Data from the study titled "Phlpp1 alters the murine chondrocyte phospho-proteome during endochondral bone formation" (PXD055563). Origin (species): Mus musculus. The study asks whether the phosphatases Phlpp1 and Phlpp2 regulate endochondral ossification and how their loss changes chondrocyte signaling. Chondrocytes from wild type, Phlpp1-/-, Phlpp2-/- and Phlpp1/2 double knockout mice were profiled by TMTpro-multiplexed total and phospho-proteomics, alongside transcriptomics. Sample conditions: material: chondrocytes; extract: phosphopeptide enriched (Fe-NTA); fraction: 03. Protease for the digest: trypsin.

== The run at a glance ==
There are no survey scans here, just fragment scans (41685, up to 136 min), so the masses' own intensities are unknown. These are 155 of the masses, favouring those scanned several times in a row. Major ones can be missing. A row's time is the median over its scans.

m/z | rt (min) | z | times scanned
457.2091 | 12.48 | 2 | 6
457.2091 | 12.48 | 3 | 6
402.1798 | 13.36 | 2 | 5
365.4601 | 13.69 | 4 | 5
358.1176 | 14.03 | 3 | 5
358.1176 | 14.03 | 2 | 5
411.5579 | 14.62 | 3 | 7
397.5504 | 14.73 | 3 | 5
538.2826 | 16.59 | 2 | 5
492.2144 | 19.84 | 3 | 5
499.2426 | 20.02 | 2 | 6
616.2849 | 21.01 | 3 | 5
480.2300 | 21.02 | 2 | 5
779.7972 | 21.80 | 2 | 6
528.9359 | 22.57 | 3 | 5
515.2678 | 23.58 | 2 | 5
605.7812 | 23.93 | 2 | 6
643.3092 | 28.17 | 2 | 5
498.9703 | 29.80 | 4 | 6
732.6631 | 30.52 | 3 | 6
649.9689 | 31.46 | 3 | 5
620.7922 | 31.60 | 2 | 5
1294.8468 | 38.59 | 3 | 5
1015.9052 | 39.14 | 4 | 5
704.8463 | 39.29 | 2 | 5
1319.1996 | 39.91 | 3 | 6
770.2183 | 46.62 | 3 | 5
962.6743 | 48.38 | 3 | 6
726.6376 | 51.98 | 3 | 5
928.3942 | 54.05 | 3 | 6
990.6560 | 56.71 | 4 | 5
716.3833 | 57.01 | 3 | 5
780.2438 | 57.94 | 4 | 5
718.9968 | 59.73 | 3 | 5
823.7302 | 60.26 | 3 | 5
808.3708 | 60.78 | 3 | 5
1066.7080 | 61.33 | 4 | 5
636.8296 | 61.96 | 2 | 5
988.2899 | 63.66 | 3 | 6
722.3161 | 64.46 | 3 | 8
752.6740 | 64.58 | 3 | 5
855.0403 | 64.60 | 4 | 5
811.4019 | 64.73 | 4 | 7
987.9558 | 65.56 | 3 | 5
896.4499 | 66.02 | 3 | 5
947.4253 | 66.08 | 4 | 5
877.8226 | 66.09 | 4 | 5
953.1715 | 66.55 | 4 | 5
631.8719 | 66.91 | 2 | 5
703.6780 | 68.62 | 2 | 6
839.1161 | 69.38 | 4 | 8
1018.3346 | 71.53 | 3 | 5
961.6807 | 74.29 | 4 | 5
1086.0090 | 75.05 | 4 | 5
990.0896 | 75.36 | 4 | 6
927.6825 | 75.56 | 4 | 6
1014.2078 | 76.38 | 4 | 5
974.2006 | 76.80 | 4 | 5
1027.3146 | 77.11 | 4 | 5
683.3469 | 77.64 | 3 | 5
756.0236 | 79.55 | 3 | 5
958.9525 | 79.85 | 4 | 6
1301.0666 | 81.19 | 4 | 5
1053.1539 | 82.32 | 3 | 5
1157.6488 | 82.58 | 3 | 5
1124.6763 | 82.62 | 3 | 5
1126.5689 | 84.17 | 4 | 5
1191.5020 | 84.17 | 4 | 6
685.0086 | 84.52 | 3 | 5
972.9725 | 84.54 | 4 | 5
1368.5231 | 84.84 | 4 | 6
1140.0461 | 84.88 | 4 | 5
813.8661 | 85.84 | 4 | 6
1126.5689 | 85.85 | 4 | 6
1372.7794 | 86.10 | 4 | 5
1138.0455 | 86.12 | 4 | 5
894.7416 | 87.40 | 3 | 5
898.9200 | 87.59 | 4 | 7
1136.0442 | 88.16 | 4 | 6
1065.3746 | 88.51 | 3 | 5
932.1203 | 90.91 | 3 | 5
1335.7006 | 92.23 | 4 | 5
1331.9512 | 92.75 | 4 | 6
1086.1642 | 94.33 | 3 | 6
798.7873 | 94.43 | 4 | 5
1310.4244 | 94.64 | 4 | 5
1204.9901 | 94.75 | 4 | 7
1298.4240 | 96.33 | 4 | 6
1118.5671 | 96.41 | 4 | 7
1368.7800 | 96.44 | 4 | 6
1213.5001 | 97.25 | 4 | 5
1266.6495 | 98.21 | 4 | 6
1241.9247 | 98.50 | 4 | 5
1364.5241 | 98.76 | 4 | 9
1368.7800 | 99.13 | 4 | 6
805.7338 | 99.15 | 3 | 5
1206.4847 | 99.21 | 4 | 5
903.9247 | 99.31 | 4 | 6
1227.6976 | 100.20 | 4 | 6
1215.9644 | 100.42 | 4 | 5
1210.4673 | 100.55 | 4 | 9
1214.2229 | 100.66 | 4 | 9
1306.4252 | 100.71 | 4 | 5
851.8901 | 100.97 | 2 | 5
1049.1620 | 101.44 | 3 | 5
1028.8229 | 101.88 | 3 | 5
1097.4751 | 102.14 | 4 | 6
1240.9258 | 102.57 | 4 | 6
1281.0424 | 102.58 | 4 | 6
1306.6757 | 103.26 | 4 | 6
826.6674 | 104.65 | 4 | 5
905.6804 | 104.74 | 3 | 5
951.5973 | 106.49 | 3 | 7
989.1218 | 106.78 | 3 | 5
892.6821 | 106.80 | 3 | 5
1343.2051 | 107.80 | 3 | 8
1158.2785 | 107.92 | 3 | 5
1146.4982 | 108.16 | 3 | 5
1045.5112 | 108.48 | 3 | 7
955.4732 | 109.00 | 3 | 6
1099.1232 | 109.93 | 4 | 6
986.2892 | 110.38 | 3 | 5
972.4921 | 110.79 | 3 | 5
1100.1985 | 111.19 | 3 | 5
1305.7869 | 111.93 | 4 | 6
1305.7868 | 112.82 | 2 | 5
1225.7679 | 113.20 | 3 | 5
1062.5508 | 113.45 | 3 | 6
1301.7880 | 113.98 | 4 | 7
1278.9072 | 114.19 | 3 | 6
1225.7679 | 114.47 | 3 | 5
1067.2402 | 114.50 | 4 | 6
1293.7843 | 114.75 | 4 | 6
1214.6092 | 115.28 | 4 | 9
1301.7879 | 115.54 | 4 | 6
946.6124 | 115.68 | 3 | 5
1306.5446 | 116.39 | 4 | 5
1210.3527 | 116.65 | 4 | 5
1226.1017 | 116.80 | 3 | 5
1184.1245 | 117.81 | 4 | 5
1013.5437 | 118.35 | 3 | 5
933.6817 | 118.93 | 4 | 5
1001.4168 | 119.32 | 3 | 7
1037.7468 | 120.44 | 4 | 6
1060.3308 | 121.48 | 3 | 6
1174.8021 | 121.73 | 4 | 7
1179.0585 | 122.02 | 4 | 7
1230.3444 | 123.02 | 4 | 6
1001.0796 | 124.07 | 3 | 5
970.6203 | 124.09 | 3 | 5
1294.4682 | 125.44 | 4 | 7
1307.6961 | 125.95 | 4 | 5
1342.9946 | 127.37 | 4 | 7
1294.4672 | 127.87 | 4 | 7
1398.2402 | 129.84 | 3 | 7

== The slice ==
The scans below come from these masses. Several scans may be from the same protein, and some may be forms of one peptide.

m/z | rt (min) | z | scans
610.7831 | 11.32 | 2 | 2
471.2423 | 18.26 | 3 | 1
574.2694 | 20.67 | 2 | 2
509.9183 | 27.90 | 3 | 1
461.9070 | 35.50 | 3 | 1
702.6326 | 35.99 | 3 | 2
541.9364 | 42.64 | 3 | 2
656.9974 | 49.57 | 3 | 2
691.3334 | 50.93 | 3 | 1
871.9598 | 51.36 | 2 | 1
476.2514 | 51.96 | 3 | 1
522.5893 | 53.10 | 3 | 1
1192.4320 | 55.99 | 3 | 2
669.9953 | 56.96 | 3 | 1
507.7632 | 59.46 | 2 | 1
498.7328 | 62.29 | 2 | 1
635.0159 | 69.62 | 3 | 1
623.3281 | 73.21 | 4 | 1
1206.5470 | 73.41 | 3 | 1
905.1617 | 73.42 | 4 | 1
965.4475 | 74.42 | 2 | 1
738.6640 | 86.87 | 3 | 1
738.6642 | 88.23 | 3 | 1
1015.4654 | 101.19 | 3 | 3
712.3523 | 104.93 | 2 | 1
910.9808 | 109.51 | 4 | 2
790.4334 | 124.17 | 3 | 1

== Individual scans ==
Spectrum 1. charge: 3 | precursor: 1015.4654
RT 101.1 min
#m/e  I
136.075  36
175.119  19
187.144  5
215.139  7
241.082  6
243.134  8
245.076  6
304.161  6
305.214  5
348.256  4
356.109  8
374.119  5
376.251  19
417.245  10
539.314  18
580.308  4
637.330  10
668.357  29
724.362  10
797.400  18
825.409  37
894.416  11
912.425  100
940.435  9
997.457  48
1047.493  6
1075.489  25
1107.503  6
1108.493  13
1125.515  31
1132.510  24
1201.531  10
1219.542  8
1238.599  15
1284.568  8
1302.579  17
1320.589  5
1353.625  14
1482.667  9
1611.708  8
Marked peaks:
| m/z | ion |
|---|---|
| 136.075 | Y immonium |
| 175.119 | y1 |
| 187.144 | internal TL-28 |
| 215.139 | internal TL |
| 243.134 | internal LE |
| 245.076 | internal ED |
| 304.161 | y2 |
| 305.214 | cleaved tag |
| 348.256 | a1 |
| 356.109 | internal EED-18 |
| 374.119 | internal EED |
| 376.251 | b1 |
| 417.245 | y3 |
| 539.314 | b2 |
| 580.308 | y4 |
| 637.330 | y5 |
| 668.357 | b3 |
| 724.362 | y6 |
| 797.400 | b4 |
| 825.409 | y7 |
| 894.416 | b5-18 |
| 912.425 | b5 |
| 940.435 | y8 |
| 997.457 | y9 |
| 1047.493 | a6 |
| 1075.489 | b6 |
| 1107.503 | y10-18 |
| 1108.493 | y10-17 |
| 1125.515 | y10 |
| 1132.510 | b7 |
| 1201.531 | b8-18 |
| 1219.542 | b8 |
| 1238.599 | y11 |
| 1302.579 | b9-18 |
| 1320.589 | b9 |
| 1353.625 | y12 |
| 1482.667 | y13 |
| 1611.708 | y14 |
Shortlist:
  [+304.2071]-AYEEDYGSTLEEDIQGDTSGYLER 0.99

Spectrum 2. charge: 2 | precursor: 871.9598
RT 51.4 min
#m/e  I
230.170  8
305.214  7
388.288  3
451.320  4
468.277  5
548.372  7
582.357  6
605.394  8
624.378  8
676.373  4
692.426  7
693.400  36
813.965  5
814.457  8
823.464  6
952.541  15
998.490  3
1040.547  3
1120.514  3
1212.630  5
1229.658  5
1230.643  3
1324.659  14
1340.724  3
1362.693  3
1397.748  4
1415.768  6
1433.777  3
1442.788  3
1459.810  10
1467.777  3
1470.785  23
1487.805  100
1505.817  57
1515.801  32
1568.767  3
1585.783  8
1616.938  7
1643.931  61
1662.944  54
Marked peaks:
| m/z | ion |
|---|---|
| 305.214 | cleaved tag |
| 451.320 | y1 |
| 468.277 | b1 |
| 548.372 | y2 |
| 605.394 | y3 |
| 624.378 | b2 |
| 692.426 | y4 |
| 693.400 | b3-98 |
| 952.541 | y6 |
| 1040.547 | b6-98 |
| 1120.514 | b6-18 |
Shortlist:
  [+304.2071]-YRS[+79.9663]PYSGPK[+304.2071] 0.99

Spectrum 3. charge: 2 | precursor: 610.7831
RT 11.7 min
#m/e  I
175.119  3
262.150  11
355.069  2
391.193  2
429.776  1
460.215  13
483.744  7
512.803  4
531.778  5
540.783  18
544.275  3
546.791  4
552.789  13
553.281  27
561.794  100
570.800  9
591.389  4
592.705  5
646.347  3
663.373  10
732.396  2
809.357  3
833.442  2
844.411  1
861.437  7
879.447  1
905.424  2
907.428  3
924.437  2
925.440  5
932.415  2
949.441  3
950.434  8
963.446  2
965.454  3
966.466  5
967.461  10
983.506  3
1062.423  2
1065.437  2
Marked peaks:
| m/z | ion |
|---|---|
| 175.119 | y1 |
| 262.150 | y2 |
| 391.193 | y3 |
| 460.215 | y4-98 |
| 561.794 | precursor-98^2+ |
| 646.347 | b3-17 |
| 663.373 | b3 |
| 732.396 | b4-98 |
| 861.437 | b5-98 |
Shortlist:
  [+304.2071]-SRDS[+79.9663]ESR 0.60
  anything else 0.40

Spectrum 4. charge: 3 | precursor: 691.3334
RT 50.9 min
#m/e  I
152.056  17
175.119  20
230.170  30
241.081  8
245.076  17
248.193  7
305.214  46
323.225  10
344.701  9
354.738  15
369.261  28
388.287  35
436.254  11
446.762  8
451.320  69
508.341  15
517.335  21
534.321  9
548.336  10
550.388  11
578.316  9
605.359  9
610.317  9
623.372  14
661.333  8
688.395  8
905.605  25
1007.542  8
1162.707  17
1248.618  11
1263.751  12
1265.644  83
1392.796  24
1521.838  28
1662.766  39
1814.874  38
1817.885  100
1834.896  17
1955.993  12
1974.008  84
Marked peaks:
| m/z | ion |
|---|---|
| 175.119 | y1 |
| 305.214 | cleaved tag |
| 354.738 | y3^2+ |
| 436.254 | b1 |
| 446.762 | y5-98^2+ |
| 610.317 | b3 |
| 1007.542 | y6-98 |
| 1265.644 | y8-98 |
Shortlist:
  [+304.2071]-MSSVEEDS[+79.9663]DTK[+304.2071]R 0.95

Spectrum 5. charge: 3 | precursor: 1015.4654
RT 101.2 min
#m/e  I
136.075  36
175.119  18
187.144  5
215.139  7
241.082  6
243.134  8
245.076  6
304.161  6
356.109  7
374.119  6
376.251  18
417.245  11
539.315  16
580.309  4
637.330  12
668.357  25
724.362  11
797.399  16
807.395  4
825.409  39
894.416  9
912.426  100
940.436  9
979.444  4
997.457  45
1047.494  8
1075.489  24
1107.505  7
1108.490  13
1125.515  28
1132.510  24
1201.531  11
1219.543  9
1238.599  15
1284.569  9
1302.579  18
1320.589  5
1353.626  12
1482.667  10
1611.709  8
The same precursor as scan 1 and at about the same time. Recurring here: that scan's y7, y8, y9, y10, y11, y12, y13 and y14.
Marked peaks:
| m/z | ion |
|---|---|
| 136.075 | Y immonium |
| 175.119 | y1 |
| 187.144 | internal TL-28 |
| 215.139 | internal TL |
| 243.134 | internal LE |
| 245.076 | internal ED |
| 304.161 | y2 |
| 356.109 | internal EED-18 |
| 374.119 | internal EED |
| 376.251 | b1 |
| 417.245 | y3 |
| 539.315 | b2 |
| 580.309 | y4 |
| 637.330 | y5 |
| 668.357 | b3 |
| 724.362 | y6 |
| 797.399 | b4 |
| 807.395 | y7-18 |
| 825.409 | y7 |
| 894.416 | b5-18 |
| 912.426 | b5 |
| 940.436 | y8 |
| 979.444 | y9-18 |
| 997.457 | y9 |
| 1047.494 | a6 |
| 1075.489 | b6 |
| 1107.505 | y10-18 |
| 1108.490 | y10-17 |
| 1125.515 | y10 |
| 1132.510 | b7 |
| 1201.531 | b8-18 |
| 1219.543 | b8 |
| 1238.599 | y11 |
| 1302.579 | b9-18 |
| 1320.589 | b9 |
| 1353.626 | y12 |
| 1482.667 | y13 |
| 1611.709 | y14 |
Shortlist:
  [+304.2071]-AYEEDYGSTLEEDIQGDTSGYLER 0.99

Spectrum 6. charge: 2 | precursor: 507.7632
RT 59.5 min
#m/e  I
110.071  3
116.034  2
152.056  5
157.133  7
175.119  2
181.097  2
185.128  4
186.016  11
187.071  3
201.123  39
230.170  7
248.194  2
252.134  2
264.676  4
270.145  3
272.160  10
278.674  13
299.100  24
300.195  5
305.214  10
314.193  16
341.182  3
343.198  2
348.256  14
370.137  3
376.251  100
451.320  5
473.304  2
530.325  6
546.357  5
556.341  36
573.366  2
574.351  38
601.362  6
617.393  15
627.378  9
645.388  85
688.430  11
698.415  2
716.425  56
Marked peaks:
| m/z | ion |
|---|---|
| 157.133 | internal AL-28 |
| 185.128 | internal AL |
| 186.016 | y1 |
| 201.123 | y2-98 |
| 252.134 | internal PTA-18 |
| 270.145 | internal PTA |
| 272.160 | y3-98 |
| 299.100 | y2 |
| 305.214 | cleaved tag |
| 341.182 | internal PTAA |
| 343.198 | y4-98 |
| 348.256 | a1 |
| 370.137 | y3 |
| 376.251 | b1 |
| 473.304 | b2 |
| 546.357 | a3 |
| 556.341 | b3-18 |
| 574.351 | b3 |
| 617.393 | a4 |
| 627.378 | b4-18 |
| 645.388 | b4 |
| 688.430 | a5 |
| 698.415 | b5-18 |
| 716.425 | b5 |
Shortlist:
  [+304.2071]-APTAALS[+79.9663] 0.99

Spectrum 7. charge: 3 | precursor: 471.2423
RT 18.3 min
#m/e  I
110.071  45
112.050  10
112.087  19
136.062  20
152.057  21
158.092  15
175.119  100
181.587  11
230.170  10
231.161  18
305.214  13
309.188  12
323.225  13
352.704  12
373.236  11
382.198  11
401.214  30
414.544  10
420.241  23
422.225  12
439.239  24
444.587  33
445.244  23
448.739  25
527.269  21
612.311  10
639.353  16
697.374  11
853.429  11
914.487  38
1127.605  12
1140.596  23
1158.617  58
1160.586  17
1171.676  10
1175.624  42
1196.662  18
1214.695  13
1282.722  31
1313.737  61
Marked peaks:
| m/z | ion |
|---|---|
| 110.071 | H immonium |
| 112.087 | R-17 immonium |
| 158.092 | y1-17 |
| 175.119 | y1 |
| 231.161 | b1^2+ |
| 305.214 | cleaved tag |
| 309.188 | b3-98^2+ |
| 422.225 | y3-18 |
| 527.269 | y4 |
| 697.374 | y6 |
| 853.429 | y8-98 |
Shortlist:
  [+304.2071]-RSS[+79.9663]GLSQHR 0.60
  [+304.2071]-RS[+79.9663]SGLSQHR 0.20
  anything else 0.20

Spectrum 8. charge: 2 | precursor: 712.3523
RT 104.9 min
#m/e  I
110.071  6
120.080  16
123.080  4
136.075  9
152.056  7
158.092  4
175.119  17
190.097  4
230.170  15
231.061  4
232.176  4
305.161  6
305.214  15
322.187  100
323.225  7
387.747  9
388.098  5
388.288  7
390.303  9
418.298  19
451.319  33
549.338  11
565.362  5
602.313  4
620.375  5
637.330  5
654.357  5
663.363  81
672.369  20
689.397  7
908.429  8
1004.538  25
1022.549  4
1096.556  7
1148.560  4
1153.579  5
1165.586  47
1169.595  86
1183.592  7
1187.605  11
Marked peaks:
| m/z | ion |
|---|---|
| 120.080 | F immonium |
| 158.092 | y1-17 |
| 175.119 | y1 |
| 305.161 | y2-17 |
| 305.214 | cleaved tag |
| 322.187 | y2 |
| 390.303 | a1 |
| 418.298 | b1 |
| 549.338 | b2 |
| 620.375 | b3 |
| 637.330 | y5 |
| 663.363 | precursor-98^2+ |
| 689.397 | b4-98 |
| 908.429 | y8-98 |
| 1004.538 | b7-98 |
Shortlist:
  [+304.2071]-LMAS[+79.9663]LSDFR 0.98

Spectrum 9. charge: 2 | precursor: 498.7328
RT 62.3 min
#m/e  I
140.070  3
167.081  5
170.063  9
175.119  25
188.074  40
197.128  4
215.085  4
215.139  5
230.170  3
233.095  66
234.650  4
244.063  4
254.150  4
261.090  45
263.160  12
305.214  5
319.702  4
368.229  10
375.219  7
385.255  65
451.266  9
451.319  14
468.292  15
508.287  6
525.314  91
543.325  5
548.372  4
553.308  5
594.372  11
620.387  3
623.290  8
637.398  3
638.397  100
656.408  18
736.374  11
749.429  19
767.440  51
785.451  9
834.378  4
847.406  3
Marked peaks:
| m/z | ion |
|---|---|
| 175.119 | y1 |
| 233.095 | a2 |
| 261.090 | b2 |
| 263.160 | y5-98^2+ |
| 319.702 | y6-98^2+ |
| 525.314 | y5-98 |
| 623.290 | y5 |
| 638.397 | y6-98 |
| 736.374 | y6 |
Shortlist:
  [+42.0106]-M[+15.9949]ALPGT[+79.9663]LR 0.90

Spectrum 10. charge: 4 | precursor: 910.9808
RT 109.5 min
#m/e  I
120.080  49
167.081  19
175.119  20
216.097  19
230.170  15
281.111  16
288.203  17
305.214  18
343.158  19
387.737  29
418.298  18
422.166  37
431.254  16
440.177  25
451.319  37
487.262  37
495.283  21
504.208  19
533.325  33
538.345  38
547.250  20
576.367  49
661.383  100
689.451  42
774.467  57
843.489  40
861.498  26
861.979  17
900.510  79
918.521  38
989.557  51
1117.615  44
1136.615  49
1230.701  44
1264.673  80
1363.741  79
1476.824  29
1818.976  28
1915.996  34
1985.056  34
Marked peaks:
| m/z | ion |
|---|---|
| 175.119 | y1 |
| 216.097 | internal SGA |
| 288.203 | y2 |
| 305.214 | cleaved tag |
| 343.158 | internal PSSA |
| 418.298 | b1 |
| 533.325 | b2 |
| 538.345 | y4 |
| 661.383 | b3 |
| 774.467 | b4 |
| 843.489 | b5-18 |
| 861.498 | b5 |
| 900.510 | b6-18 |
| 918.521 | b6 |
| 989.557 | b7 |
| 1117.615 | b8 |
| 1136.615 | y9 |
| 1230.701 | b9 |
| 1264.673 | y10 |
| 1363.741 | y11 |
| 1476.824 | y12 |
| 1818.976 | y16 |
| 1985.056 | y18-98 |
Shortlist:
  [+304.2071]-LDQLSGAQLAGSLPS[+79.9663]PSSAIVQNQEQVHLLR 0.85
  [+304.2071]-LDQLSGAQLAGS[+79.9663]LPSPSSAIVQNQEQVHLLR 0.10

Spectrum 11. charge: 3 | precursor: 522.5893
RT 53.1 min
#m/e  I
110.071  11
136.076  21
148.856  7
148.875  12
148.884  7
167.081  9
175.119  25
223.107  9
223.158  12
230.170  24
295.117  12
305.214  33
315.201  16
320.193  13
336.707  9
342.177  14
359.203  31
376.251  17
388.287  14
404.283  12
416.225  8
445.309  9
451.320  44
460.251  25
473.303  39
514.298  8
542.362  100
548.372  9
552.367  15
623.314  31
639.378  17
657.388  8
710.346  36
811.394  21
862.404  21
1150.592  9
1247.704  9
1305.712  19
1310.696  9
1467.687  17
Marked peaks:
| m/z | ion |
|---|---|
| 136.076 | Y immonium |
| 175.119 | y1 |
| 305.214 | cleaved tag |
| 342.177 | y3-17 |
| 359.203 | y3 |
| 404.283 | b1 |
| 460.251 | y4 |
| 473.303 | b2-98 |
| 623.314 | y5 |
| 657.388 | b4-98 |
| 710.346 | y6 |
| 811.394 | y7 |
Shortlist:
  [+304.2071]-VS[+79.9663]PSTSYTPSR 0.95

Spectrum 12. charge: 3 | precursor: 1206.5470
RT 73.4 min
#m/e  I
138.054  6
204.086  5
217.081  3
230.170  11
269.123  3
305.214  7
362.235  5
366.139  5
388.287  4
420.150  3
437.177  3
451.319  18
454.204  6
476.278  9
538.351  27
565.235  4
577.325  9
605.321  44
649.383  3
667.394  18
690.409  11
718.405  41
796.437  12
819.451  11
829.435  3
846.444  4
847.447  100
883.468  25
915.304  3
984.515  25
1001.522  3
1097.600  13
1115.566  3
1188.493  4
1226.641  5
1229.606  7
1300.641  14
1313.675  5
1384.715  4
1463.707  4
Marked peaks:
| m/z | ion |
|---|---|
| 217.081 | internal DT |
| 269.123 | internal PGN |
| 305.214 | cleaved tag |
| 362.235 | b1 |
| 451.319 | y1 |
| 454.204 | internal PGNNA |
| 476.278 | b2 |
| 538.351 | y2 |
| 577.325 | a3 |
| 605.321 | b3 |
| 649.383 | y3-18 |
| 667.394 | y3 |
| 690.409 | a4 |
| 718.405 | b4 |
| 796.437 | y4 |
| 819.451 | a5 |
| 829.435 | b5-18 |
| 847.447 | b5 |
| 883.468 | y5 |
| 984.515 | y6 |
| 1001.522 | b7 |
| 1097.600 | y7 |
| 1115.566 | b8 |
| 1226.641 | y8 |
| 1229.606 | b9 |
| 1300.641 | b10 |
| 1313.675 | y9 |
| 1384.715 | y10 |
| 1463.707 | b11 |
Shortlist:
  [+304.2071]-GNEIEPGNNAYGS[+79.9663]QSDTDASELTSEESK[+304.2071] 0.45
  [+304.2071]-GNEIEPGNNAYGSQS[+79.9663]DTDASELTSEESK[+304.2071] 0.35
  [+304.2071]-GNEIEPGNNAYGSQSDT[+79.9663]DASELTSEESK[+304.2071] 0.15

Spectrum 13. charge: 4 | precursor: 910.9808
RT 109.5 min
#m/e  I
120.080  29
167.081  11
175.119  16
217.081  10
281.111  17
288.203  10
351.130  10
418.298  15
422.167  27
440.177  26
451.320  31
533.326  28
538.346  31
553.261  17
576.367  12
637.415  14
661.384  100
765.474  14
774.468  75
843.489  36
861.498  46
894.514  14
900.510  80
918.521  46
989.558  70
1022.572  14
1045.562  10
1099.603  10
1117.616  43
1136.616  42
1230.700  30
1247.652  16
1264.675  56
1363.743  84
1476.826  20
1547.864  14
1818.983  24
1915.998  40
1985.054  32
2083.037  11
Same precursor as scan 10 and at about the same time. Recurring here: that scan's y1, y2, y4, y9, y10, y11, y12 and y16.
Marked peaks:
| m/z | ion |
|---|---|
| 175.119 | y1 |
| 288.203 | y2 |
| 418.298 | b1 |
| 533.326 | b2 |
| 538.346 | y4 |
| 637.415 | y5 |
| 661.384 | b3 |
| 765.474 | y6 |
| 774.468 | b4 |
| 843.489 | b5-18 |
| 861.498 | b5 |
| 894.514 | y7 |
| 900.510 | b6-18 |
| 918.521 | b6 |
| 989.558 | b7 |
| 1022.572 | y8 |
| 1099.603 | b8-18 |
| 1117.616 | b8 |
| 1136.616 | y9 |
| 1230.700 | b9 |
| 1247.652 | y10-17 |
| 1264.675 | y10 |
| 1363.743 | y11 |
| 1476.826 | y12 |
| 1547.864 | y13 |
| 1818.983 | y16 |
| 1985.054 | y18-98 |
| 2083.037 | y18 |
Shortlist:
  [+304.2071]-LDQLSGAQLAGSLPS[+79.9663]PSSAIVQNQEQVHLLR 0.90

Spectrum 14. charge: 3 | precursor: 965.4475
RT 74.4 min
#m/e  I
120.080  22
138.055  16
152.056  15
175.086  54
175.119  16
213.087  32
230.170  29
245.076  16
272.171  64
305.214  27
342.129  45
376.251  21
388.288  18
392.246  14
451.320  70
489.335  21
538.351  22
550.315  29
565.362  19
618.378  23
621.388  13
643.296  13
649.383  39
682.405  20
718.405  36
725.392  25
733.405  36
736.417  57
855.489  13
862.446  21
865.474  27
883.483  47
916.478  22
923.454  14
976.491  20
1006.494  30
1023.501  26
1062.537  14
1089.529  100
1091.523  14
Marked peaks:
| m/z | ion |
|---|---|
| 305.214 | cleaved tag |
| 342.129 | internal PDE |
| 376.251 | b1 |
| 451.320 | y1 |
| 489.335 | b2 |
| 565.362 | y2 |
| 618.378 | b3 |
| 725.392 | y3 |
| 733.405 | b4 |
| 862.446 | b5 |
| 923.454 | y5-98 |
| 976.491 | b7 |
Shortlist:
  [+304.2071]-AIEDEGGNPDEIEVTS[+79.9663]EC[+57.0215]NK[+304.2071] 0.95
  [+304.2071]-AIEDEGGNPDEIEVT[+79.9663]SEC[+57.0215]NK[+304.2071] 0.05

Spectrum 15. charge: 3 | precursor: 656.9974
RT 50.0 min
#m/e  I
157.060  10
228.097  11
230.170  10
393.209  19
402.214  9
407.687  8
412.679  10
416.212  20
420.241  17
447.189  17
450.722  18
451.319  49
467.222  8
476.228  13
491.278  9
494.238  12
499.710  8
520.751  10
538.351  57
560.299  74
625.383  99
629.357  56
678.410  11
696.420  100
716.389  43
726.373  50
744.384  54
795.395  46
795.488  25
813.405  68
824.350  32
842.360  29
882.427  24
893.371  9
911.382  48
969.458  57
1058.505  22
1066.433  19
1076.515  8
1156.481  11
Marked peaks:
| m/z | ion |
|---|---|
| 420.241 | b1 |
| 451.319 | y1 |
| 491.278 | b2 |
| 538.351 | y2 |
| 560.299 | b3-98 |
| 625.383 | y3 |
| 678.410 | y4-18 |
| 696.420 | y4 |
| 744.384 | b5-98 |
| 795.488 | y5 |
| 824.350 | b5-18 |
| 842.360 | b5 |
| 911.382 | b6-18 |
| 1076.515 | b9-98 |
| 1156.481 | b9-18 |
Shortlist:
  [+304.2071]-DAS[+79.9663]PSSSSAVASSK[+304.2071] 0.99

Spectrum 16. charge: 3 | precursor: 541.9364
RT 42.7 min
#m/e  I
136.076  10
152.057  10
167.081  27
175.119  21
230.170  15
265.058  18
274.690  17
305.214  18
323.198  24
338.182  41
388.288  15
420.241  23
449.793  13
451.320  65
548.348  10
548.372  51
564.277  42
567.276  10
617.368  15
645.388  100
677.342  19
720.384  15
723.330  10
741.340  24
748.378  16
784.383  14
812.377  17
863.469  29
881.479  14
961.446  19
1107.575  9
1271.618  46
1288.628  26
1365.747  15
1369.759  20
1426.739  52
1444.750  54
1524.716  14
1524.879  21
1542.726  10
Marked peaks:
| m/z | ion |
|---|---|
| 274.690 | y2^2+ |
| 305.214 | cleaved tag |
| 420.241 | b1 |
| 451.320 | y1 |
| 548.372 | y2 |
| 567.276 | b2 |
| 677.342 | b4-64 |
| 723.330 | b4-18 |
| 741.340 | b4 |
| 748.378 | b5-64 |
| 784.383 | a5 |
| 812.377 | b5 |
Shortlist:
  [+304.2071]-DM[+15.9949]SSAPS[+79.9663]PK[+304.2071] 0.99

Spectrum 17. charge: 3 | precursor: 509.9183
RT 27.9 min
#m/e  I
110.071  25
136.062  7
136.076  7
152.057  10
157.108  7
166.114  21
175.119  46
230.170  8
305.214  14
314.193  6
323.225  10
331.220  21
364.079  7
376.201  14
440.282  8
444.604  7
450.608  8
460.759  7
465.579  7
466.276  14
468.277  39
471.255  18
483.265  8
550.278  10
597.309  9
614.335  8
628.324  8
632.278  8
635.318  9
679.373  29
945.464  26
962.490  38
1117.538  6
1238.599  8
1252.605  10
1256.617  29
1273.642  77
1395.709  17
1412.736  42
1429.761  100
Marked peaks:
| m/z | ion |
|---|---|
| 110.071 | H immonium |
| 136.076 | Y immonium |
| 157.108 | y1-18 |
| 166.114 | y2^2+ |
| 175.119 | y1 |
| 305.214 | cleaved tag |
| 314.193 | y2-17 |
| 331.220 | y2 |
| 376.201 | y6-98^2+ |
| 440.282 | a1 |
| 468.277 | b1 |
| 550.278 | b7-98^2+ |
| 614.335 | y5-98 |
| 628.324 | b8-98^2+ |
| 679.373 | b3 |
| 962.490 | y8-98 |
Shortlist:
  [+304.2071]-YPNHS[+79.9663]VDRR 0.99

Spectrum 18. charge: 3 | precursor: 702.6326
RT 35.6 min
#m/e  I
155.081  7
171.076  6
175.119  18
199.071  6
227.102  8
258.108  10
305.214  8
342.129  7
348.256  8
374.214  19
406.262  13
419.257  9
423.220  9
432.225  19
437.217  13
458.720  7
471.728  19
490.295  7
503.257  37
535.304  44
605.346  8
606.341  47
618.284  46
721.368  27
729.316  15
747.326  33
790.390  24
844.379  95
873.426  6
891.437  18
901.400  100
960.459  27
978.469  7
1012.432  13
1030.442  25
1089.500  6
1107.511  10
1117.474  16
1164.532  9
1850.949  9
Marked peaks:
| m/z | ion |
|---|---|
| 155.081 | internal GP |
| 175.119 | y1 |
| 227.102 | internal PE |
| 305.214 | cleaved tag |
| 342.129 | internal PED |
| 374.214 | y3 |
| 406.262 | b1 |
| 503.257 | y4 |
| 535.304 | b2 |
| 606.341 | b3 |
| 618.284 | y5 |
| 721.368 | b4 |
| 729.316 | y6-18 |
| 747.326 | y6 |
| 790.390 | b5-98 |
| 844.379 | y7 |
| 891.437 | b6-98 |
| 901.400 | y8 |
| 978.469 | b7-98 |
| 1012.432 | y9-18 |
| 1030.442 | y9 |
| 1107.511 | b8-98 |
| 1117.474 | y10 |
| 1164.532 | b9-98 |
Shortlist:
  [+304.2071]-TEADS[+79.9663]TSEGPEDEAQR 0.90
  [+304.2071]-TEADST[+79.9663]SEGPEDEAQR 0.05

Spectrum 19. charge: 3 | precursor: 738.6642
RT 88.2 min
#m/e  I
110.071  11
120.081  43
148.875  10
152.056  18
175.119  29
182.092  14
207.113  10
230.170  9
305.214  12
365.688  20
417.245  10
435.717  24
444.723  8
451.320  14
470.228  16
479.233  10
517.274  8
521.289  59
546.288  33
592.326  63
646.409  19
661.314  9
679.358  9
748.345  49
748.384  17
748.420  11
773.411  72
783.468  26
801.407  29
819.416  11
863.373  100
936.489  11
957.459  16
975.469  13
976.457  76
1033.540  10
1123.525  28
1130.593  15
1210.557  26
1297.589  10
Marked peaks:
| m/z | ion |
|---|---|
| 120.081 | F immonium |
| 175.119 | y1 |
| 305.214 | cleaved tag |
| 417.245 | y3 |
| 521.289 | b2 |
| 546.288 | y4 |
| 592.326 | b3 |
| 661.314 | y5 |
| 679.358 | b4 |
| 748.345 | y6 |
| 748.384 | b5-98 |
| 819.416 | b6-98 |
| 863.373 | y7 |
| 976.457 | y8 |
| 1123.525 | y9 |
| 1210.557 | y10 |
| 1297.589 | y11 |
Shortlist:
  [+304.2071]-TDASS[+79.9663]ASSFLDSDELER 0.90

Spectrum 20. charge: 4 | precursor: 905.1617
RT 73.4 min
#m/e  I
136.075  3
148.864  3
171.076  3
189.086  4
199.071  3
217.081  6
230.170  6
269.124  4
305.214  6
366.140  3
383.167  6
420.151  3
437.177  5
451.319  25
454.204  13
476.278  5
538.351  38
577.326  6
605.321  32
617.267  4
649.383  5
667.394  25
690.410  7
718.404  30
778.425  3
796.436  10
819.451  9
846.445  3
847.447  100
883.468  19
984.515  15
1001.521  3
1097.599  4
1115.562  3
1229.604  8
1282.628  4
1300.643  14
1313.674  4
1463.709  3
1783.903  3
Marked peaks:
| m/z | ion |
|---|---|
| 136.075 | Y immonium |
| 171.076 | internal TS-18 |
| 189.086 | internal TS |
| 199.071 | internal DT-18 |
| 217.081 | internal DT |
| 269.124 | internal PGN |
| 305.214 | cleaved tag |
| 383.167 | internal PGNN |
| 451.319 | y1 |
| 454.204 | internal PGNNA |
| 476.278 | b2 |
| 538.351 | y2 |
| 577.326 | a3 |
| 605.321 | b3 |
| 617.267 | internal PGNNAY |
| 649.383 | y3-18 |
| 667.394 | y3 |
| 690.410 | a4 |
| 718.404 | b4 |
| 778.425 | y4-18 |
| 796.436 | y4 |
| 819.451 | a5 |
| 847.447 | b5 |
| 883.468 | y5 |
| 984.515 | y6 |
| 1001.521 | b7 |
| 1097.599 | y7 |
| 1115.562 | b8 |
| 1229.604 | b9 |
| 1282.628 | b10-18 |
| 1300.643 | b10 |
| 1313.674 | y9 |
| 1463.709 | b11 |
Shortlist:
  [+304.2071]-GNEIEPGNNAYGS[+79.9663]QSDTDASELTSEESK[+304.2071] 0.40
  [+304.2071]-GNEIEPGNNAYGSQS[+79.9663]DTDASELTSEESK[+304.2071] 0.35
  [+304.2071]-GNEIEPGNNAYGSQSDT[+79.9663]DASELTSEESK[+304.2071] 0.20

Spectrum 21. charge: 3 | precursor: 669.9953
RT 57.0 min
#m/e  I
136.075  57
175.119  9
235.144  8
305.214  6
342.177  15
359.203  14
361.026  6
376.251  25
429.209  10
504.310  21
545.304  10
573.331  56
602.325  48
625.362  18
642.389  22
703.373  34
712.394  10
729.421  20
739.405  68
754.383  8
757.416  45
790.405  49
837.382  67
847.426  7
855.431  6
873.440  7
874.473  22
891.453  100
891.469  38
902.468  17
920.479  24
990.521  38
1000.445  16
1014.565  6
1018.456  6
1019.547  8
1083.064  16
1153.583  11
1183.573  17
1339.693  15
Marked peaks:
| m/z | ion |
|---|---|
| 136.075 | Y immonium |
| 175.119 | y1 |
| 305.214 | cleaved tag |
| 342.177 | y3-17 |
| 359.203 | y3 |
| 376.251 | b1 |
| 429.209 | y4-17 |
| 504.310 | b2 |
| 545.304 | y5 |
| 573.331 | b3-98 |
| 602.325 | y6 |
| 703.373 | y7 |
| 757.416 | b5-98 |
| 790.405 | y8 |
| 837.382 | b5-18 |
| 873.440 | y9-18 |
| 891.453 | y9 |
| 920.479 | b6-98 |
| 990.521 | y10 |
| 1000.445 | b6-18 |
| 1018.456 | b6 |
| 1019.547 | b7-98 |
| 1153.583 | y11 |
Shortlist:
  [+304.2071]-AQS[+79.9663]PSYVTSTGVSPSR 0.99

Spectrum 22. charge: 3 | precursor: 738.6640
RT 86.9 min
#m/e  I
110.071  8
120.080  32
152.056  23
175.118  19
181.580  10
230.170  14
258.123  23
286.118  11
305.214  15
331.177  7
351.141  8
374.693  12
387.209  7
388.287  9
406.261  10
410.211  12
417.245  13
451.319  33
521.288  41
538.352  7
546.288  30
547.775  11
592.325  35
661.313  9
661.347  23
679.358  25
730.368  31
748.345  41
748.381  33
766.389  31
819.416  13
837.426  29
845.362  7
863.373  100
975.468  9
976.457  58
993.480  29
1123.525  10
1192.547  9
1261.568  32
Same precursor as scan 19. A modification may sit on another residue here, which would move the fragments between the two sites. Recurring here: scan 19's y1, y3, y4, y5, y6, y7, y8 and y9.
Marked peaks:
| m/z | ion |
|---|---|
| 120.080 | F immonium |
| 175.118 | y1 |
| 305.214 | cleaved tag |
| 406.261 | b1 |
| 417.245 | y3 |
| 521.288 | b2 |
| 546.288 | y4 |
| 592.325 | b3 |
| 661.313 | y5 |
| 661.347 | b4-18 |
| 679.358 | b4 |
| 748.345 | y6 |
| 748.381 | b5-18 |
| 766.389 | b5 |
| 819.416 | b6-18 |
| 837.426 | b6 |
| 845.362 | y7-18 |
| 863.373 | y7 |
| 976.457 | y8 |
| 993.480 | b8-98 |
| 1123.525 | y9 |
| 1192.547 | y10-98 |
Shortlist:
  [+304.2071]-TDASSASS[+79.9663]FLDSDELER 0.80
  [+304.2071]-TDASSAS[+79.9663]SFLDSDELER 0.15

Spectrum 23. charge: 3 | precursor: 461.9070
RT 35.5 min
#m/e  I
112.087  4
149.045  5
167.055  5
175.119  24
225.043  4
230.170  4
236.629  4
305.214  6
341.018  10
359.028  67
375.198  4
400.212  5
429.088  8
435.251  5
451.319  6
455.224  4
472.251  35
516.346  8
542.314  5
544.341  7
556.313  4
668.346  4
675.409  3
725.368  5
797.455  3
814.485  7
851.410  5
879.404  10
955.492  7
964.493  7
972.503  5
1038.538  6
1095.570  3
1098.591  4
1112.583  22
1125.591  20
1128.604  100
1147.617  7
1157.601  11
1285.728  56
Marked peaks:
| m/z | ion |
|---|---|
| 112.087 | R-17 immonium |
| 175.119 | y1 |
| 236.629 | y4^2+ |
| 305.214 | cleaved tag |
| 375.198 | y3 |
| 400.212 | y8^2+ |
| 455.224 | y4-17 |
| 472.251 | y4 |
| 544.341 | b3-98 |
| 556.313 | b9-98^2+ |
| 668.346 | y6-17 |
| 725.368 | y7-17 |
| 814.485 | b6-98 |
Shortlist:
  [+304.2071]-LS[+79.9663]GGGRPAER 0.99

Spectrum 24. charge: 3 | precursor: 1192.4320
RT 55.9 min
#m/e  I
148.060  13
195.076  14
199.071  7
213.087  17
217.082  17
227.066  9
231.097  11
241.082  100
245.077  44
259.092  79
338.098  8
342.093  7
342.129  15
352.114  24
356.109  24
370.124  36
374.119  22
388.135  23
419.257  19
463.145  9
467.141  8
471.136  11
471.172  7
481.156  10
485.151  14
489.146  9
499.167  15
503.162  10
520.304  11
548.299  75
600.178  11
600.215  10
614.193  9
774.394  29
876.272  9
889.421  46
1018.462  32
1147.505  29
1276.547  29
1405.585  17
Marked peaks:
| m/z | ion |
|---|---|
| 148.060 | y1 |
| 217.082 | internal ED-28 |
| 227.066 | internal ED-18 |
| 245.077 | internal ED |
| 259.092 | y2-18 |
| 342.129 | internal PED |
| 370.124 | internal EEE-18 |
| 374.119 | y3-18 |
| 388.135 | internal EEE |
| 419.257 | b1 |
| 471.172 | internal EPED |
| 489.146 | internal EEDD |
| 503.162 | y4-18 |
| 520.304 | a2 |
| 548.299 | b2 |
| 600.215 | internal PEDEE |
| 774.394 | b4 |
| 889.421 | b5 |
| 1018.462 | b6 |
| 1147.505 | b7 |
| 1276.547 | b8 |
| 1405.585 | b9 |
Shortlist:
  [+304.2071]-NEPEDEEEEEEEEEEEDDEEEEEDEE 0.90

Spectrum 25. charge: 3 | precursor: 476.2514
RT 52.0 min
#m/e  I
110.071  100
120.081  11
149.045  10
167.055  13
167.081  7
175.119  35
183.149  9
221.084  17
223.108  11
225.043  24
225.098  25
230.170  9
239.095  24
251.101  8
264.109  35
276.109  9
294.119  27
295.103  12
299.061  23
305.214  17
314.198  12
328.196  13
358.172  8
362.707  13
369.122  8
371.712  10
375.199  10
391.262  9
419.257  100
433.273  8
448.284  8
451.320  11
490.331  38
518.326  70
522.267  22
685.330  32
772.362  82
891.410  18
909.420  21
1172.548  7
Marked peaks:
| m/z | ion |
|---|---|
| 110.071 | H immonium |
| 120.081 | F immonium |
| 175.119 | y1 |
| 223.108 | internal SY-28 |
| 225.098 | internal HS |
| 251.101 | internal SY |
| 305.214 | cleaved tag |
| 328.196 | b3^2+ |
| 358.172 | y3-17 |
| 362.707 | b4-18^2+ |
| 371.712 | b4^2+ |
| 375.199 | y3 |
| 391.262 | a1 |
| 419.257 | b1 |
| 490.331 | a2 |
| 518.326 | b2 |
| 522.267 | y4 |
| 685.330 | y5 |
| 772.362 | y6 |
| 891.410 | y7-18 |
| 909.420 | y7 |
Shortlist:
  [+304.2071]-NVHSYFAER 0.99

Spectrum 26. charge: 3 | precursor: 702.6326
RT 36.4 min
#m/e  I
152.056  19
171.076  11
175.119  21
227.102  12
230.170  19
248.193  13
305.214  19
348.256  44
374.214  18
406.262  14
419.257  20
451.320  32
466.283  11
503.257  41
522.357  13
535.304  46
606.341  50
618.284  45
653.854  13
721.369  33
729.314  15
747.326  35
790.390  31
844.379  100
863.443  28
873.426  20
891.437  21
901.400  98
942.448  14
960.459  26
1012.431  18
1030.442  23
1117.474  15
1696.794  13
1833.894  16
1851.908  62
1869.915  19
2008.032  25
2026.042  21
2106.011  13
Same precursor as scan 18. Shared peaks include that scan's y3, y4, y5, y6, y7, y8, y9 and y10.
Marked peaks:
| m/z | ion |
|---|---|
| 175.119 | y1 |
| 227.102 | internal PE |
| 305.214 | cleaved tag |
| 374.214 | y3 |
| 406.262 | b1 |
| 503.257 | y4 |
| 535.304 | b2 |
| 606.341 | b3 |
| 618.284 | y5 |
| 721.369 | b4 |
| 729.314 | y6-18 |
| 747.326 | y6 |
| 790.390 | b5-98 |
| 844.379 | y7 |
| 891.437 | b6-98 |
| 901.400 | y8 |
| 1012.431 | y9-18 |
| 1030.442 | y9 |
| 1117.474 | y10 |
Shortlist:
  [+304.2071]-TEADS[+79.9663]TSEGPEDEAQR 0.90
  [+304.2071]-TEADST[+79.9663]SEGPEDEAQR 0.05

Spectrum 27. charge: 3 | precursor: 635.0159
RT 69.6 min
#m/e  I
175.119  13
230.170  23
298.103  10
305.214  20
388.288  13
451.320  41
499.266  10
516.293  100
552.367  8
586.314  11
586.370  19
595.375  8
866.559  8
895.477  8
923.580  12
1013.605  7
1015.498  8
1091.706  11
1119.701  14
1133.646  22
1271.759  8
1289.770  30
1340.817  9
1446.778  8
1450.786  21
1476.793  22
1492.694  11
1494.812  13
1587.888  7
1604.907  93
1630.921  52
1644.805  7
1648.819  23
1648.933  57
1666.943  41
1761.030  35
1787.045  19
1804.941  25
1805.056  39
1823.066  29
Marked peaks:
| m/z | ion |
|---|---|
| 175.119 | y1 |
| 305.214 | cleaved tag |
| 499.266 | y4-17 |
| 516.293 | y4 |
| 866.559 | b2 |
| 923.580 | b3 |
| 1091.706 | a5 |
| 1119.701 | b5 |
| 1289.770 | b7-98 |
Shortlist:
  [+304.2071]-K[+304.2071]EGPVTS[+79.9663]PPFR 0.90
  [+304.2071]-K[+304.2071]EGPVT[+79.9663]SPPFR 0.10

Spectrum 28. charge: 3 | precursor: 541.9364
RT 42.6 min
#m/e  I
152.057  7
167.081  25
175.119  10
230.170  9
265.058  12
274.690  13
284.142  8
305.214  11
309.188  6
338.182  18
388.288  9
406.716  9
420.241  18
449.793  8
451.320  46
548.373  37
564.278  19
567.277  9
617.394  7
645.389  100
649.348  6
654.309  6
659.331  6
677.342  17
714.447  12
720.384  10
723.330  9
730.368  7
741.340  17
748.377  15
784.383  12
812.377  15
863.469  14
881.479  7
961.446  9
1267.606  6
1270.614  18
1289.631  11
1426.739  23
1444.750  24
Same precursor as scan 16 and at about the same time. Shared peaks include scan 16's b1, b2, b4, b5, y1, y2 and y2^2+.
Marked peaks:
| m/z | ion |
|---|---|
| 274.690 | y2^2+ |
| 305.214 | cleaved tag |
| 406.716 | y4^2+ |
| 420.241 | b1 |
| 451.320 | y1 |
| 548.373 | y2 |
| 567.277 | b2 |
| 617.394 | y3-98 |
| 654.309 | b3 |
| 677.342 | b4-64 |
| 714.447 | y4-98 |
| 723.330 | b4-18 |
| 741.340 | b4 |
| 748.377 | b5-64 |
| 784.383 | a5 |
| 812.377 | b5 |
Shortlist:
  [+304.2071]-DM[+15.9949]SSAPS[+79.9663]PK[+304.2071] 0.99

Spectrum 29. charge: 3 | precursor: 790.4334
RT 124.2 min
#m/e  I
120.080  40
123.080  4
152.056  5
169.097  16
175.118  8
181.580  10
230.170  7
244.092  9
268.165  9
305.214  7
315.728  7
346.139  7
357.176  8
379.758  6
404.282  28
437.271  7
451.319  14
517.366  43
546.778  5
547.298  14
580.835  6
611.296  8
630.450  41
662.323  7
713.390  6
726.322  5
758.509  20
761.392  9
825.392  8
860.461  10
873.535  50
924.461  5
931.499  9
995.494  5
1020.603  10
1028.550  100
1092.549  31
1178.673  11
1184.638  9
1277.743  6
Marked peaks:
| m/z | ion |
|---|---|
| 120.080 | F immonium |
| 169.097 | internal PA |
| 175.118 | y1 |
| 244.092 | internal QD |
| 268.165 | internal VPA |
| 305.214 | cleaved tag |
| 357.176 | internal LQD |
| 404.282 | b1 |
| 517.366 | b2 |
| 546.778 | y10^2+ |
| 547.298 | y5-64 |
| 611.296 | y5 |
| 630.450 | b3 |
| 662.323 | y6-64 |
| 726.322 | y6 |
| 758.509 | b4 |
| 761.392 | y7-64 |
| 825.392 | y7 |
| 860.461 | y8-64 |
| 873.535 | b5 |
| 924.461 | y8 |
| 931.499 | y9-64 |
| 995.494 | y9 |
| 1020.603 | b6 |
| 1028.550 | y10-64 |
| 1092.549 | y10 |
| 1178.673 | b8 |
| 1184.638 | y12-64 |
| 1277.743 | b9 |
Shortlist:
  [+304.2071]-VILQDFTGVPAVVDFAAM[+15.9949]R 0.99

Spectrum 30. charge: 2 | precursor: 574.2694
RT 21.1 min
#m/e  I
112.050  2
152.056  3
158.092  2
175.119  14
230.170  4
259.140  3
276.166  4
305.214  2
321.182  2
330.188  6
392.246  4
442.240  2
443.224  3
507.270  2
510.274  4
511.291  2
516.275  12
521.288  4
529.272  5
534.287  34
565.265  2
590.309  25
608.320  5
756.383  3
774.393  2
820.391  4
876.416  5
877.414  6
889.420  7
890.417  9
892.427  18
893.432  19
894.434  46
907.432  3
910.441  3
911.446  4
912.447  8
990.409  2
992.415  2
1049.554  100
Marked peaks:
| m/z | ion |
|---|---|
| 158.092 | y1-17 |
| 175.119 | y1 |
| 259.140 | y2-17 |
| 276.166 | y2 |
| 305.214 | cleaved tag |
| 392.246 | b1 |
| 442.240 | y4-18 |
| 443.224 | y4-17 |
| 521.288 | b2 |
| 529.272 | y5-98 |
| 565.265 | precursor-18^2+ |
| 590.309 | b3-98 |
| 774.393 | b5-98 |
Shortlist:
  [+304.2071]-SES[+79.9663]PSTR 0.65
  [+304.2071]-SESPS[+79.9663]TR 0.35

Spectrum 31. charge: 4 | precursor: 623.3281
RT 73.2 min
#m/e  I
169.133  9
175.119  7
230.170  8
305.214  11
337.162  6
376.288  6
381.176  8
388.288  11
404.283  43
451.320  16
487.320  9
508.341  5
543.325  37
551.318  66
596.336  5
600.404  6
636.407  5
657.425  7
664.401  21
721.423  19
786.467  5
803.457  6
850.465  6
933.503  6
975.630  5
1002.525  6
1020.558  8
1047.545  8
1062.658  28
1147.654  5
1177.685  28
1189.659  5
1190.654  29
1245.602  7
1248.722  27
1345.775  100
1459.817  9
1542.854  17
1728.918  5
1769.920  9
Marked peaks:
| m/z | ion |
|---|---|
| 175.119 | y1 |
| 305.214 | cleaved tag |
| 376.288 | a1 |
| 404.283 | b1 |
| 487.320 | b2-64 |
| 543.325 | y5 |
| 551.318 | b2 |
| 600.404 | b3-64 |
| 636.407 | a3 |
| 657.425 | b4-64 |
| 664.401 | b3 |
| 721.423 | b4 |
| 786.467 | b5-64 |
| 803.457 | internal PADSK[+304.2071] |
| 850.465 | b5 |
| 933.503 | b6-98 |
| 975.630 | y6 |
| 1047.545 | b7-98 |
| 1062.658 | y7 |
| 1177.685 | y8 |
| 1248.722 | y9 |
| 1345.775 | y10 |
| 1459.817 | y11 |
| 1542.854 | y12-98 |
| 1728.918 | y14-98 |
Shortlist:
  [+304.2071]-VM[+15.9949]LGET[+79.9663]NPADSK[+304.2071]PGTIR 0.99

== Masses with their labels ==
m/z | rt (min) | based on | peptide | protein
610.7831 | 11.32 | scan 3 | [+304.2071]-SRDS[+79.9663]ESR (uncertain) | Safb, if the peptide is right
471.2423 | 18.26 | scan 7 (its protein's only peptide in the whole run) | [+304.2071]-RSS[+79.9663]GLSQHR (uncertain) | Zfp358, if the peptide is right (rests on one peptide)
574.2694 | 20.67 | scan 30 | [+304.2071]-SES[+79.9663]PSTR (site uncertain) | Safb (or a close relative)
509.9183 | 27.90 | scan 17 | [+304.2071]-YPNHS[+79.9663]VDRR | Safb
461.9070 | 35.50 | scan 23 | [+304.2071]-LS[+79.9663]GGGRPAER | Numbl
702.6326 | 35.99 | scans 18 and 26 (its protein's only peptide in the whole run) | [+304.2071]-TEADS[+79.9663]TSEGPEDEAQR (site uncertain) | Inf2 (rests on one peptide)
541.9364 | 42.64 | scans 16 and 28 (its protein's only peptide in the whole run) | [+304.2071]-DM[+15.9949]SSAPS[+79.9663]PK[+304.2071] | Hivep3 (rests on one peptide)
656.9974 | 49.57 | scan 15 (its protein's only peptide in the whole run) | [+304.2071]-DAS[+79.9663]PSSSSAVASSK[+304.2071] | Pphln1 (rests on one peptide)
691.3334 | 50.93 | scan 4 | [+304.2071]-MSSVEEDS[+79.9663]DTK[+304.2071]R | Safb
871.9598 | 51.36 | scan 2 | [+304.2071]-YRS[+79.9663]PYSGPK[+304.2071] | Rbm39
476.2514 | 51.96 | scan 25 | [+304.2071]-NVHSYFAER | Anxa8
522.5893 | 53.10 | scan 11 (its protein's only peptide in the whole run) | [+304.2071]-VS[+79.9663]PSTSYTPSR | Mcmbp (rests on one peptide)
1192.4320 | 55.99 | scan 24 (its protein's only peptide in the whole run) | [+304.2071]-NEPEDEEEEEEEEEEEDDEEEEEDEE | Hmgb2 (rests on one peptide)
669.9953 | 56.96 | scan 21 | [+304.2071]-AQS[+79.9663]PSYVTSTGVSPSR | Pkp4
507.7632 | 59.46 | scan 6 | [+304.2071]-APTAALS[+79.9663] | Safb (or a close relative)
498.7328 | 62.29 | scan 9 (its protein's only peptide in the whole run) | [+42.0106]-M[+15.9949]ALPGT[+79.9663]LR | Ptprcap (rests on one peptide)
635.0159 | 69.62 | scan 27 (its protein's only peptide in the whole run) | [+304.2071]-K[+304.2071]EGPVTS[+79.9663]PPFR (site uncertain) | Wnk1 (rests on one peptide)
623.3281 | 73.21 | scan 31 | [+304.2071]-VM[+15.9949]LGET[+79.9663]NPADSK[+304.2071]PGTIR | Nme1 (or a close relative)
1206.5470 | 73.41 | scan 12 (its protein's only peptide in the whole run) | [+304.2071]-GNEIEPGNNAYGS[+79.9663]QSDTDASELTSEESK[+304.2071] (site uncertain) | Abcb1b (rests on one peptide)
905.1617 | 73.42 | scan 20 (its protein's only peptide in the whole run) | [+304.2071]-GNEIEPGNNAYGS[+79.9663]QSDTDASELTSEESK[+304.2071] (site uncertain) | Abcb1b (rests on one peptide)
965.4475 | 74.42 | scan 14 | [+304.2071]-AIEDEGGNPDEIEVTS[+79.9663]EC[+57.0215]NK[+304.2071] (site uncertain) | Safb
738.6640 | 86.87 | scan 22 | [+304.2071]-TDASSASS[+79.9663]FLDSDELER (site uncertain) | Rbm39
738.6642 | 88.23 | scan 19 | [+304.2071]-TDASS[+79.9663]ASSFLDSDELER | Rbm39
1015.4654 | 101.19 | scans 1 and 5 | [+304.2071]-AYEEDYGSTLEEDIQGDTSGYLER | Anxa8
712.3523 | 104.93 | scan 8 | [+304.2071]-LMAS[+79.9663]LSDFR | Tgfb1i1
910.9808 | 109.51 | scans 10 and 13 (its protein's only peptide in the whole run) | [+304.2071]-LDQLSGAQLAGSLPS[+79.9663]PSSAIVQNQEQVHLLR | Zhx2 (rests on one peptide)
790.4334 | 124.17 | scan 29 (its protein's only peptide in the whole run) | [+304.2071]-VILQDFTGVPAVVDFAAM[+15.9949]R | Aco1 (rests on one peptide)

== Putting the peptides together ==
- Scans 1, 5 and 25: 2 peptides of Annexin A8 (Anxa8, O35640). These scans cover residues 134-157 and 253-261 of its 327 residues.
- Scans 2, 19 and 22: 2 peptides of RNA-binding protein 39 (Rbm39, Q8VH51). These scans cover residues 95-103 and 330-346 of its 530 residues.
- Scans 4, 6, 14, 17 and 30: 5 peptides of Scaffold attachment factor B1 (Safb, D3YXK2). These scans cover residues 64-83, 296-302, 360-366, 404-415 and 779-787 of its 937 residues. 2 of the peptides could also come from a close relative. Scan 3 may belong here too.